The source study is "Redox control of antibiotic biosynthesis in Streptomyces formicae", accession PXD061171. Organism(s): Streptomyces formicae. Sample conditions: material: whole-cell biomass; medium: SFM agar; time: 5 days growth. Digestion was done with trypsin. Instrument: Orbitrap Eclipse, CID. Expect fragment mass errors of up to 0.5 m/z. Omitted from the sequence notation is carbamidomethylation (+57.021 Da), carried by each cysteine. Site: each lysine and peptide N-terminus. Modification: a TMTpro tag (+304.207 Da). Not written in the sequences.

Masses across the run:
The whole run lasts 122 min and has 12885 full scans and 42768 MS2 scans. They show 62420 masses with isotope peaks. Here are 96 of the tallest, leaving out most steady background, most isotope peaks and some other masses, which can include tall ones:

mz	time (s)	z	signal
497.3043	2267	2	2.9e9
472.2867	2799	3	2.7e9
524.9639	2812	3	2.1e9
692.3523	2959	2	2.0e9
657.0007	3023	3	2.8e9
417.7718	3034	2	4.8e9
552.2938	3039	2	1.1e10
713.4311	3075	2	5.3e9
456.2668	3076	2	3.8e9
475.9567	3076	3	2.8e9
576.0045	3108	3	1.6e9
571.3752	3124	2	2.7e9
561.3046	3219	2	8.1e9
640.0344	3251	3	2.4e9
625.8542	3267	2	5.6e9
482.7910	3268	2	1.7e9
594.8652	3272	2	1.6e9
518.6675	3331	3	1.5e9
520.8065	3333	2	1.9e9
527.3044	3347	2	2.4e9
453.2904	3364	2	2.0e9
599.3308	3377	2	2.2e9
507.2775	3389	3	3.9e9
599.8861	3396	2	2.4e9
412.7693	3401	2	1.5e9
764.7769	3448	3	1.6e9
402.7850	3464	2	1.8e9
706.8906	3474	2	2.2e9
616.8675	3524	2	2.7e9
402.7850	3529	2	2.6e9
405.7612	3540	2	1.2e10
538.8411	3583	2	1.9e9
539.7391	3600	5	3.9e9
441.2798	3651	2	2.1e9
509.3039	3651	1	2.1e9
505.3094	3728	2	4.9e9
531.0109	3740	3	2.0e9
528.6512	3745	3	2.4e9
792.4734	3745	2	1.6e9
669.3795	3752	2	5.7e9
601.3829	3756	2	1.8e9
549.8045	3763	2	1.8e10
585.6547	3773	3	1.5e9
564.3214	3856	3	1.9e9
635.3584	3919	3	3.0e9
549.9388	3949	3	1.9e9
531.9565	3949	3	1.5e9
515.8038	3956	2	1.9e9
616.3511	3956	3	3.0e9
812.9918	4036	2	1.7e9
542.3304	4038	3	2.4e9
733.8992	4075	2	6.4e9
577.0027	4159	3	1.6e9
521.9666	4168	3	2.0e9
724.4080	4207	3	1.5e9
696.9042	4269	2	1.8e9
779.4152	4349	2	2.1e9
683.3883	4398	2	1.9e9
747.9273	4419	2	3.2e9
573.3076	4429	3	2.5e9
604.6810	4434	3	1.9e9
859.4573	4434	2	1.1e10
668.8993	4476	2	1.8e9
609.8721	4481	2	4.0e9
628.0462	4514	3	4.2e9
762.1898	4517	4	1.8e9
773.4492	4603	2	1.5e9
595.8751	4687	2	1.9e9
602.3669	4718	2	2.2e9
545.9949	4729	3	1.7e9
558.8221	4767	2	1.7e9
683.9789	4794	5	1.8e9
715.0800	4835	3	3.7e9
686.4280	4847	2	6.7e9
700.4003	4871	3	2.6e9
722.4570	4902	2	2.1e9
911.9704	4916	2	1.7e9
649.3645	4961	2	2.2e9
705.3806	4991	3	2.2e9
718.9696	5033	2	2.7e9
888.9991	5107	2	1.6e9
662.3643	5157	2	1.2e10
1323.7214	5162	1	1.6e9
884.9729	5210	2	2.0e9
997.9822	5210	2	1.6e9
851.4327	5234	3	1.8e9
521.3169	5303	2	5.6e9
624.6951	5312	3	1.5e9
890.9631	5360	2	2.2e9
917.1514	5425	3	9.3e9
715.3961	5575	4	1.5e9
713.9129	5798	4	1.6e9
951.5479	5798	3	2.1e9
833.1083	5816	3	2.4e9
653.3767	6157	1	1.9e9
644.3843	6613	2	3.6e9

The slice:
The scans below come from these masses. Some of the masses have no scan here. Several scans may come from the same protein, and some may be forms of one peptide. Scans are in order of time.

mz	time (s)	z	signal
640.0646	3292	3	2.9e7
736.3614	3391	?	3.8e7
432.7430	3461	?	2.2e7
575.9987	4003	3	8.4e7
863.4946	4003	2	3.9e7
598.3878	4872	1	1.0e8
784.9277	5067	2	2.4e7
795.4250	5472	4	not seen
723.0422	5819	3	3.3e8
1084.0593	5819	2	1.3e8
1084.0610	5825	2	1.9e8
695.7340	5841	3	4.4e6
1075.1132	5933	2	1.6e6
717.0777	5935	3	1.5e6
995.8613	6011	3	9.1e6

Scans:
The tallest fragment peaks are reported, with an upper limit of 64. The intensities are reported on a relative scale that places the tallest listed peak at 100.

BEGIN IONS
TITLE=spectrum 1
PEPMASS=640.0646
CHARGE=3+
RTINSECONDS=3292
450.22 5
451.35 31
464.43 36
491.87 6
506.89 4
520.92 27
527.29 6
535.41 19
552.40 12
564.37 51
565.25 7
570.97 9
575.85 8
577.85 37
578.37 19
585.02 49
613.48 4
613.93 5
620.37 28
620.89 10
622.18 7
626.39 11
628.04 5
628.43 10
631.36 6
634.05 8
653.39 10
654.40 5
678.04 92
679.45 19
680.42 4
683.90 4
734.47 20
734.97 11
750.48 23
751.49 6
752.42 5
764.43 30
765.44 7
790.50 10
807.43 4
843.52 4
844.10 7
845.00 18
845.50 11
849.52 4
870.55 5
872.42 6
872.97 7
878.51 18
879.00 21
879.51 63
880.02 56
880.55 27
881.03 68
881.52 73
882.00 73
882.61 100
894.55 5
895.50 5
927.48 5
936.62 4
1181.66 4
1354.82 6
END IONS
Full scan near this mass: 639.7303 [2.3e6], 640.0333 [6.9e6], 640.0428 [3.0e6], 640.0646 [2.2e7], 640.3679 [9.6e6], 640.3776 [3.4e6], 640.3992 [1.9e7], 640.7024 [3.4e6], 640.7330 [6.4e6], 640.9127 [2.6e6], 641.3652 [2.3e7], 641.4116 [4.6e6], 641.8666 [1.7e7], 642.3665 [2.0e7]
Peptide: KTGSSVADIK
Confidence: 99%
Alternative assignments: none
Fragment ions: 451.35 -> y1, 491.87 -> b4^2, 535.41 -> b5^2, 564.37 -> y2, 565.25 -> y2+i, 585.02 -> b6^2, 620.37 -> b7^2, 634.05 -> p-H2O^3, 678.04 -> b8^2, 679.45 -> y3, 680.42 -> y3+i, 734.47 -> b9^2, 750.48 -> y4, 751.49 -> y4+i, 849.52 -> y5, 878.51 -> b3-NH3, 936.62 -> y6, 1181.66 -> y9, 1354.82 -> b8

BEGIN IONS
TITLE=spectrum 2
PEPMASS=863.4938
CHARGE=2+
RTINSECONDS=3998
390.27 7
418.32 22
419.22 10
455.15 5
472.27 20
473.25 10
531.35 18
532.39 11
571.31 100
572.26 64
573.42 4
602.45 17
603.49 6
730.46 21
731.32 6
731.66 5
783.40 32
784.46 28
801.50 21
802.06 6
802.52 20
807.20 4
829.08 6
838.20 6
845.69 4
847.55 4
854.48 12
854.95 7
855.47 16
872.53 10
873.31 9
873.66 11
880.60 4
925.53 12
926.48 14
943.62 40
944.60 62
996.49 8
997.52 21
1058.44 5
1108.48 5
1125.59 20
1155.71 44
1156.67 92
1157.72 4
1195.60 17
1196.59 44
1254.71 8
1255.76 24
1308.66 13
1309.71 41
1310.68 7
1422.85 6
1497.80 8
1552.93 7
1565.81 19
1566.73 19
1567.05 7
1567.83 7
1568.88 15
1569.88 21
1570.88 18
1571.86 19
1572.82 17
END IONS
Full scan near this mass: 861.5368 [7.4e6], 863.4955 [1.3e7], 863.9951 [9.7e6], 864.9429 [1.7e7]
Peptide: LIAQAAAPDVPAER
Confidence: 99%
Alternative assignments: none
Fragment ions: 390.27 -> a1, 418.32 -> b1, 455.15 -> y4-NH3, 472.27 -> y4, 531.35 -> b2, 571.31 -> y5, 602.45 -> b3, 603.49 -> b3+i, 730.46 -> b4, 731.32 -> b4+i, 783.40 -> y7, 801.50 -> b5, 872.53 -> b6, 925.53 -> y9, 926.48 -> b7-NH3, 943.62 -> b7, 996.49 -> y10, 1155.71 -> b9, 1195.60 -> y12, 1254.71 -> b10, 1308.66 -> y13, 1422.85 -> b12

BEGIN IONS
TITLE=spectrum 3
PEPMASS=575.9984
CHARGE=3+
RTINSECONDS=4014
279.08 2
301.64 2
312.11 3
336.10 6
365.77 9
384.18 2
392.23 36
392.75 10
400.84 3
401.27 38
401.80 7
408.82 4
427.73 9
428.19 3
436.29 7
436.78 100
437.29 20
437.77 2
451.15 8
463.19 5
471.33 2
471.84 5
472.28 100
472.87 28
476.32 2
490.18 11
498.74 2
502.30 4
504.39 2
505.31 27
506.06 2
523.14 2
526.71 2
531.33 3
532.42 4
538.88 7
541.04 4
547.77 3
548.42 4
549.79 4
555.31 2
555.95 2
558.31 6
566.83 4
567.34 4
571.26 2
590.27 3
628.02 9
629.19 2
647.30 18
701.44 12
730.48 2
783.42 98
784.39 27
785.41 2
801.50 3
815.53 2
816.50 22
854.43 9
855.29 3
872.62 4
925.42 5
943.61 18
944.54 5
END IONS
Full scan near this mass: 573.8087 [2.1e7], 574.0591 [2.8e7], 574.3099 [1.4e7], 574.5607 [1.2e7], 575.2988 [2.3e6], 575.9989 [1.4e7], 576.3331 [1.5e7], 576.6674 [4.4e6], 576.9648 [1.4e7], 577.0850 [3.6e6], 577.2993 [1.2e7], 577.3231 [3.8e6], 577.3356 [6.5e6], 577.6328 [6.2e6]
Same neutral mass as scan 2, at another charge and at about the same time. The peaks in common include that scan's b4, b5, b6, b7, y4, y5, y7 and y9.
Peptide: LIAQAAAPDVPAER
Confidence: 99%
Alternative assignments: none
Fragment ions: 365.77 -> b4^2, 392.23 -> y7^2, 401.27 -> b5^2, 427.73 -> y8^2, 436.78 -> b6^2, 472.28 -> y4, 498.74 -> y10^2, 531.33 -> b2, 571.26 -> y5, 628.02 -> b10^2, 730.48 -> b4, 783.42 -> y7, 784.39 -> y7+i, 801.50 -> b5, 854.43 -> y8, 855.29 -> y8+i, 872.62 -> b6, 925.42 -> y9, 943.61 -> b7, 944.54 -> b7+i

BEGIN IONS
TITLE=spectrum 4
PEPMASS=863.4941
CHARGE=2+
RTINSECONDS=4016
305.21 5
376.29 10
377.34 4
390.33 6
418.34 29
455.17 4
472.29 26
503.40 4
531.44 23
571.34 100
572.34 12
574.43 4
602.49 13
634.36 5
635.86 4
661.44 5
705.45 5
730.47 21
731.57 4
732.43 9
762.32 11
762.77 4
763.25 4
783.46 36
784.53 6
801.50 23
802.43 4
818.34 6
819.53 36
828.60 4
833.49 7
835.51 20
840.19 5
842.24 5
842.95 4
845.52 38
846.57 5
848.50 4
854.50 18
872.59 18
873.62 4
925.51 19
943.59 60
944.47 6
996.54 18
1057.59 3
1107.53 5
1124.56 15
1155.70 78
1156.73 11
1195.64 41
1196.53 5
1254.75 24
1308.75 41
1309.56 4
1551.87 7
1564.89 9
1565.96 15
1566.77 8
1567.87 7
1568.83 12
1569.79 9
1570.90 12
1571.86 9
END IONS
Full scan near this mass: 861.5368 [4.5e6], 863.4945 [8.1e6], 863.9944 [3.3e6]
Same neutral mass as scan 3, at another charge and at about the same time. The peaks in common include scan 3's b4, b5, b6, b7, y4, y5, y7 and y9.
Peptide: LIAQAAAPDVPAER
Confidence: 99%
Alternative assignments: none
Fragment ions: 390.33 -> a1, 418.34 -> b1, 455.17 -> y4-NH3, 472.29 -> y4, 503.40 -> a2, 531.44 -> b2, 571.34 -> y5, 572.34 -> y5+i, 574.43 -> a3, 602.49 -> b3, 730.47 -> b4, 731.57 -> b4+i, 783.46 -> y7, 801.50 -> b5, 802.43 -> b5+i, 872.59 -> b6, 873.62 -> b6+i, 925.51 -> y9, 943.59 -> b7, 944.47 -> b7+i, 996.54 -> y10, 1107.53 -> y11-NH3, 1124.56 -> y11, 1155.70 -> b9, 1156.73 -> b9+i, 1195.64 -> y12, 1196.53 -> y12+i, 1254.75 -> b10, 1308.75 -> y13, 1309.56 -> y13+i, 1551.87 -> b13

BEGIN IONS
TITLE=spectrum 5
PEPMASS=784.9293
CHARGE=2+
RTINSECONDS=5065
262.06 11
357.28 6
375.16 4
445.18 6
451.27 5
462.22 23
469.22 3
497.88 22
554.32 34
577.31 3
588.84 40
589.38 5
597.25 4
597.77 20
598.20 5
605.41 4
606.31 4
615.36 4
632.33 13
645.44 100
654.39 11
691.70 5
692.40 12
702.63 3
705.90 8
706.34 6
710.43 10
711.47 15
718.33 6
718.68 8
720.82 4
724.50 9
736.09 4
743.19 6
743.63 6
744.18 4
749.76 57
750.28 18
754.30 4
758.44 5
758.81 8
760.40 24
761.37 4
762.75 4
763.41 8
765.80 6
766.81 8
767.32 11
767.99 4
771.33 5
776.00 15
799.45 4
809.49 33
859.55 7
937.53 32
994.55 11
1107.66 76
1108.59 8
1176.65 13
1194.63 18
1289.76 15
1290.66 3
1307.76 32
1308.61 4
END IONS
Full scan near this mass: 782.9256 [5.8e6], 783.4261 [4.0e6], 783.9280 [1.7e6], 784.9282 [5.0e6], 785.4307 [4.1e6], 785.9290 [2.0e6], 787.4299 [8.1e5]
Peptide: YEIVQGLSINE
Confidence: 99%
Alternative assignments: none
Fragment ions: 262.06 -> y2, 357.28 -> y3-H2O, 375.16 -> y3, 445.18 -> y4-NH3, 462.22 -> y4, 597.25 -> b2, 615.36 -> y6-NH3, 632.33 -> y6, 692.40 -> b3-H2O, 710.43 -> b3, 760.40 -> y7, 761.37 -> y7+i, 776.00 -> p-H2O^2, 809.49 -> b4, 859.55 -> y8, 937.53 -> b5, 994.55 -> b6, 1107.66 -> b7, 1108.59 -> b7+i, 1176.65 -> b8-H2O, 1194.63 -> b8, 1289.76 -> b9-H2O, 1307.76 -> b9, 1308.61 -> b9+i

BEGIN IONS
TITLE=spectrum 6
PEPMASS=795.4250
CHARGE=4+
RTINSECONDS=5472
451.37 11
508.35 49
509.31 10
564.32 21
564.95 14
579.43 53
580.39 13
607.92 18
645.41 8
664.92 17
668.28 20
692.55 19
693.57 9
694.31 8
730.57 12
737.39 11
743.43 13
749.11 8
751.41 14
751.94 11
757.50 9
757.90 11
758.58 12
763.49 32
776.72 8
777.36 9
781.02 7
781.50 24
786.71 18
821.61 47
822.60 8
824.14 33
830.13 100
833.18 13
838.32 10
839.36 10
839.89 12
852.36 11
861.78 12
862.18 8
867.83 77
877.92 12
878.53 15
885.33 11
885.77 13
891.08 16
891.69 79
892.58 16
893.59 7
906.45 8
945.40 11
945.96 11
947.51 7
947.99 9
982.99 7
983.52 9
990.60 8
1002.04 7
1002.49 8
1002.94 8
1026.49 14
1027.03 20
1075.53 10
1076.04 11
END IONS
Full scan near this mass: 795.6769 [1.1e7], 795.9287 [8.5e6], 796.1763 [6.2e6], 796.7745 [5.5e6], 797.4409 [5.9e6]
Peptide: LTIWGN[+0.9840]HSATQYPDIFHAEIAGK
Confidence: 90%
Alternative assignments: none
Fragment ions: 451.37 -> y1, 508.35 -> y2, 509.31 -> y2+i, 564.32 -> b7^2, 579.43 -> y3, 580.39 -> y3+i, 607.92 -> b8^2, 692.55 -> y4, 693.57 -> y4+i, 749.11 -> b11-H2O^2, 751.41 -> y11^2, 757.90 -> b11^2, 763.49 -> b17^3, 821.61 -> y5, 822.60 -> y5+i, 830.13 -> b19^3, 833.18 -> y12^2, 867.83 -> b20^3, 892.58 -> y6, 893.59 -> y6+i, 947.51 -> y14^2, 983.52 -> y15^2, 990.60 -> b6, 1002.04 -> b15^2, 1026.49 -> y16^2, 1075.53 -> b16^2

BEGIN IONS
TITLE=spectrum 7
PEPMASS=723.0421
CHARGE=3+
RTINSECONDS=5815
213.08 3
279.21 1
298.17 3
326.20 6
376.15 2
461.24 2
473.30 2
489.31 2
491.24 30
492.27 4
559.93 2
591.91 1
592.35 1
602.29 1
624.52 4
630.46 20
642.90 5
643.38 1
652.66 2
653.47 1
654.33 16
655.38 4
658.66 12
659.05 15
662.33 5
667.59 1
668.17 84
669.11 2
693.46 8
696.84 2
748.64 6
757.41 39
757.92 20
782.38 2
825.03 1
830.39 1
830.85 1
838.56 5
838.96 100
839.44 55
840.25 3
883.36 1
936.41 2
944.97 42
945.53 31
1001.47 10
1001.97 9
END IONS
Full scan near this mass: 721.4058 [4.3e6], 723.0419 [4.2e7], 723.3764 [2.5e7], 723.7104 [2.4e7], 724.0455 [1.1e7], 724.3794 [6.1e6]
Peptide: LTIWGNHSATQYPDIF
Confidence: 90%
Alternative assignments: none
Fragment ions: 491.24 -> y4, 492.27 -> y4+i, 642.90 -> b9^2, 654.33 -> y5, 655.38 -> y5+i, 693.46 -> b10^2, 748.64 -> b11-H2O^2, 757.41 -> b11^2, 782.38 -> y6, 838.96 -> b12^2, 944.97 -> b14^2, 1001.47 -> b15^2

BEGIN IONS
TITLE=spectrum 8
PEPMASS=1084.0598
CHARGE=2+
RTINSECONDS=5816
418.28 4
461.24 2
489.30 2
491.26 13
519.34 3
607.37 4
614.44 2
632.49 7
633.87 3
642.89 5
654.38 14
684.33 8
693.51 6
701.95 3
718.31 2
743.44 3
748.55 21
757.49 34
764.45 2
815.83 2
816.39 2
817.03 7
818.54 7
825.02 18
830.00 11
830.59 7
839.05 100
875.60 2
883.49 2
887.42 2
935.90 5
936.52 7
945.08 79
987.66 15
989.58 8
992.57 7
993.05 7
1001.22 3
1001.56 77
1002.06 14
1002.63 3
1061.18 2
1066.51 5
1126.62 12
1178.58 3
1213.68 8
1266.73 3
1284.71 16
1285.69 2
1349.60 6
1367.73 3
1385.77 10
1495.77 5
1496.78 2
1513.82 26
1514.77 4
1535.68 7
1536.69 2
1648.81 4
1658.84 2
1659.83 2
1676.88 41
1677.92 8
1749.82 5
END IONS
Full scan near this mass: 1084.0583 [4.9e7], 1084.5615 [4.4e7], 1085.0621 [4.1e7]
The same neutral mass as scan 7, at another charge and at about the same time. Recurring here: scan 7's b9^2, b11^2, b12^2, b14^2, b15^2, y4 and y5.
Peptide: LTIWGNHSATQYPDIF
Confidence: 99%
Alternative assignments: none
Fragment ions: 418.28 -> b1, 491.26 -> y4, 519.34 -> b2, 607.37 -> b8^2, 614.44 -> b3-H2O, 632.49 -> b3, 642.89 -> b9^2, 654.38 -> y5, 748.55 -> b11-H2O^2, 757.49 -> b11^2, 818.54 -> b4, 825.02 -> y14^2, 830.00 -> b12-H2O^2, 839.05 -> b12^2, 875.60 -> b5, 883.49 -> y7, 936.52 -> y8-H2O, 945.08 -> b14^2, 989.58 -> b6, 1001.56 -> b15^2, 1126.62 -> b7, 1178.58 -> y10, 1213.68 -> b8, 1266.73 -> b9-H2O, 1284.71 -> b9, 1285.69 -> b9+i, 1349.60 -> y12, 1367.73 -> b10-H2O, 1385.77 -> b10, 1495.77 -> b11-H2O, 1513.82 -> b11, 1514.77 -> b11+i, 1535.68 -> y13, 1536.69 -> y13+i, 1648.81 -> y14, 1658.84 -> b12-H2O, 1659.83 -> b12-NH3, 1676.88 -> b12, 1677.92 -> b12+i, 1749.82 -> y15

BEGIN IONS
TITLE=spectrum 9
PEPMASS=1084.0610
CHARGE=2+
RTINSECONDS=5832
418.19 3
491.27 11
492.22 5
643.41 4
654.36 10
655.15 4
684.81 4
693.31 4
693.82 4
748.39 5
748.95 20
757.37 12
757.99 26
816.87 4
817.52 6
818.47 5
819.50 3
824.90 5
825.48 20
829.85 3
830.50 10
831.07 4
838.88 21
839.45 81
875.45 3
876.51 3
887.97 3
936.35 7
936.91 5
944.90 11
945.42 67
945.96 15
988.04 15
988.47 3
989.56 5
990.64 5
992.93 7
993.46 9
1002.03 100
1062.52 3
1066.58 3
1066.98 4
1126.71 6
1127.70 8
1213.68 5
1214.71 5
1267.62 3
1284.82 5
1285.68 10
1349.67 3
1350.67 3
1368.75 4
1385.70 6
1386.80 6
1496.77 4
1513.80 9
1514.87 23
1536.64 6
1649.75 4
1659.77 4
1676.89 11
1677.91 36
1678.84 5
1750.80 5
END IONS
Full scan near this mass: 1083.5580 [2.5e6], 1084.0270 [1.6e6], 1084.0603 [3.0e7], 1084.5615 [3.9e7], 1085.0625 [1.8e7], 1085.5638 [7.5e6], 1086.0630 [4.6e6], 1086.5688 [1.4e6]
Same precursor as scan 8 and at about the same time. The peaks in common include scan 8's b11^2, b12, b12^2, b14^2, y4, y5, y12 and y14^2.
Peptide: LTIWGNHSATQYPDIF
Confidence: 99%
Alternative assignments: none
Fragment ions: 418.19 -> b1, 491.27 -> y4, 654.36 -> y5, 757.37 -> b11^2, 824.90 -> y14^2, 838.88 -> b12^2, 945.42 -> b14^2, 989.56 -> b6, 1126.71 -> b7, 1213.68 -> b8, 1267.62 -> b9-NH3, 1284.82 -> b9, 1349.67 -> y12, 1368.75 -> b10-NH3, 1385.70 -> b10, 1496.77 -> b11-NH3, 1513.80 -> b11, 1659.77 -> b12-NH3, 1676.89 -> b12

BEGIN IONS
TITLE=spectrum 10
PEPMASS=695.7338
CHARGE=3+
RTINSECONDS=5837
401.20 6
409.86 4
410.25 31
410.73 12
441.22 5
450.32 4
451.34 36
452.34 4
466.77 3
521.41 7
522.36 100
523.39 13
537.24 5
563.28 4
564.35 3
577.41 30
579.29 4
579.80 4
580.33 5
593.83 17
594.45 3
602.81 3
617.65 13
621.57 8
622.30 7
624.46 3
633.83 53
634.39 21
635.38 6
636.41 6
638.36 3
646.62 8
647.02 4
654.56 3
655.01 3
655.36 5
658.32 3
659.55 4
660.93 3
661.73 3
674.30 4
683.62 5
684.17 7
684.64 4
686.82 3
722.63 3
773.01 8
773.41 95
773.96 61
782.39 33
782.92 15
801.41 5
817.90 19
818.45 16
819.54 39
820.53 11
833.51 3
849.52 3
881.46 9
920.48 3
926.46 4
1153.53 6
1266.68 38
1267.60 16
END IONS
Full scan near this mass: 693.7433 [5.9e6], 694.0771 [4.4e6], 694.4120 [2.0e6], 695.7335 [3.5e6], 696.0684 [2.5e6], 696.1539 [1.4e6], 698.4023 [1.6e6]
Peptide: SWLADEFIPTVAK
Confidence: 99%
Alternative assignments: none
Fragment ions: 410.25 -> y5^2, 451.34 -> y1, 452.34 -> y1+i, 466.77 -> y6^2, 522.36 -> y2, 523.39 -> y2+i, 577.41 -> b7^2, 621.57 -> y3, 633.83 -> b8^2, 722.63 -> y4, 773.41 -> b11-H2O^2, 782.39 -> b11^2, 817.90 -> b12^2, 819.54 -> y5, 820.53 -> y5+i, 849.52 -> a5, 1153.53 -> b7, 1266.68 -> b8, 1267.60 -> b8+i

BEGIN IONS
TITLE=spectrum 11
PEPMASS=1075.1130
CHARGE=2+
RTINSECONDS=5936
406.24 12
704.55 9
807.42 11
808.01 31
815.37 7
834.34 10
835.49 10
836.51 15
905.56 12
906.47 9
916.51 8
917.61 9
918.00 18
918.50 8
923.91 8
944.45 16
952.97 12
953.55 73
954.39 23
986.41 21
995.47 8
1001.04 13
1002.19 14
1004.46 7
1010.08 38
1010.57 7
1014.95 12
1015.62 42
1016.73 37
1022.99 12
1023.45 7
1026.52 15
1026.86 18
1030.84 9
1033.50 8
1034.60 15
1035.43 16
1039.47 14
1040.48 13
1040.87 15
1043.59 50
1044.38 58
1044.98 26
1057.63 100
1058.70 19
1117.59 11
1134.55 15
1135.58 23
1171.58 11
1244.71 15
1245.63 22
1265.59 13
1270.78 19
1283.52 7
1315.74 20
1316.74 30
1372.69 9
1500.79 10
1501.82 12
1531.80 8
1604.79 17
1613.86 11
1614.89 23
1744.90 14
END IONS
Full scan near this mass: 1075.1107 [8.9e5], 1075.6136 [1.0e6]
Peptide: TPVNVTVTGAAGQIGYALL
Confidence: 99%
Alternative assignments: none
Fragment ions: 406.24 -> b1, 815.37 -> b5, 834.34 -> y8, 905.56 -> y9, 906.47 -> y9+i, 916.51 -> b6, 1015.62 -> b7, 1033.50 -> y11, 1117.59 -> y12-NH3, 1134.55 -> y12, 1244.71 -> b10, 1315.74 -> b11, 1316.74 -> y14-H2O, 1372.69 -> b12, 1500.79 -> b13, 1613.86 -> b14

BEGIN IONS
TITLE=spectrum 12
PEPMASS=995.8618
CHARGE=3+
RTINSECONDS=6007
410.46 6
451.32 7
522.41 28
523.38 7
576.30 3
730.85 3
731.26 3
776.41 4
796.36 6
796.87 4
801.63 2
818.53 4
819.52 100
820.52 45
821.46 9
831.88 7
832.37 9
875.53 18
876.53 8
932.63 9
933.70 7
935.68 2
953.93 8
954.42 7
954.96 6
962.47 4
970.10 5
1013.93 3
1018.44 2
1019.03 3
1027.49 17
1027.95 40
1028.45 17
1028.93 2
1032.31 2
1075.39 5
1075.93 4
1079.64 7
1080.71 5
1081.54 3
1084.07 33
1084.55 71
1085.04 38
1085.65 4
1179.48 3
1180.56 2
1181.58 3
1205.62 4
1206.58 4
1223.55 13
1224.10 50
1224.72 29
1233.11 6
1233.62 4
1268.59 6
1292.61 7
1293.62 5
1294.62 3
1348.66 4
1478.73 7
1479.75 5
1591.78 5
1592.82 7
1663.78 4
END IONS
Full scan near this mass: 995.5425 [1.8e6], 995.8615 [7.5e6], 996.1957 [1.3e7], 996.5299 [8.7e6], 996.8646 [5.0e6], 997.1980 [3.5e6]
Against scan 10, this peptide measures about 900.38 Da heavier. The peaks in common include scan 10's y1, y2, y5 and y5^2. Shifted by that mass, divided by the ion's charge: scan 10's b7^2 to 1027.95 (b16^2 here), b8^2 to 1084.07 (b17^2 here).
Peptide: N[+0.9840]AADVVSDQSWLADEFIPTVAK
Confidence: 90%
Alternative assignments: none
Fragment ions: 410.46 -> y5^2, 451.32 -> y1, 522.41 -> y2, 523.38 -> y2+i, 730.85 -> b11-H2O^2, 776.41 -> b5, 796.36 -> b12^2, 819.52 -> y5, 820.52 -> y5+i, 832.37 -> b13^2, 875.53 -> b6, 876.53 -> b6+i, 932.63 -> y6, 953.93 -> b15^2, 962.47 -> b7, 1018.44 -> b16-H2O^2, 1027.95 -> b16^2, 1079.64 -> y7, 1080.71 -> y7+i, 1084.07 -> b17^2, 1205.62 -> b9, 1206.58 -> b9+i, 1224.10 -> b20-H2O^2, 1292.61 -> b10, 1293.62 -> b10+i, 1478.73 -> b11, 1479.75 -> b11+i, 1591.78 -> b12

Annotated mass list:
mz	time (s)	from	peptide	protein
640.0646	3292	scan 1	KTGSSVADIK	mdh
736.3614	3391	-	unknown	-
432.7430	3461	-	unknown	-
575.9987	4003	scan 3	LIAQAAAPDVPAER	mdh
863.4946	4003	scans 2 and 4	LIAQAAAPDVPAER	mdh
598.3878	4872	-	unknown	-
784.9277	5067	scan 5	YEIVQGLSINE	mdh
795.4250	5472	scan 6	LTIWGN[+0.9840]HSATQYPDIFHAEIAGK	mdh
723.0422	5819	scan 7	LTIWGNHSATQYPDIF	mdh
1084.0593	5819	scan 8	LTIWGNHSATQYPDIF	mdh
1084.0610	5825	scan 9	LTIWGNHSATQYPDIF	mdh
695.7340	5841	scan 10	SWLADEFIPTVAK	mdh
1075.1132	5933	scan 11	TPVNVTVTGAAGQIGYALL	mdh
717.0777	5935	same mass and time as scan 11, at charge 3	TPVNVTVTGAAGQIGYALL	mdh
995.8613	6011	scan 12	N[+0.9840]AADVVSDQSWLADEFIPTVAK	mdh

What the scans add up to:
- Scans 1, 2, 3, 4, 5, 6, 7, 8, 9, 10, 11 and 12: 8 peptides of Malate dehydrogenase (mdh, A0A291QDZ5). These scans cover residues 4-22, 139-152, 171-180, 182-226 and 293-303 of its 329 residues.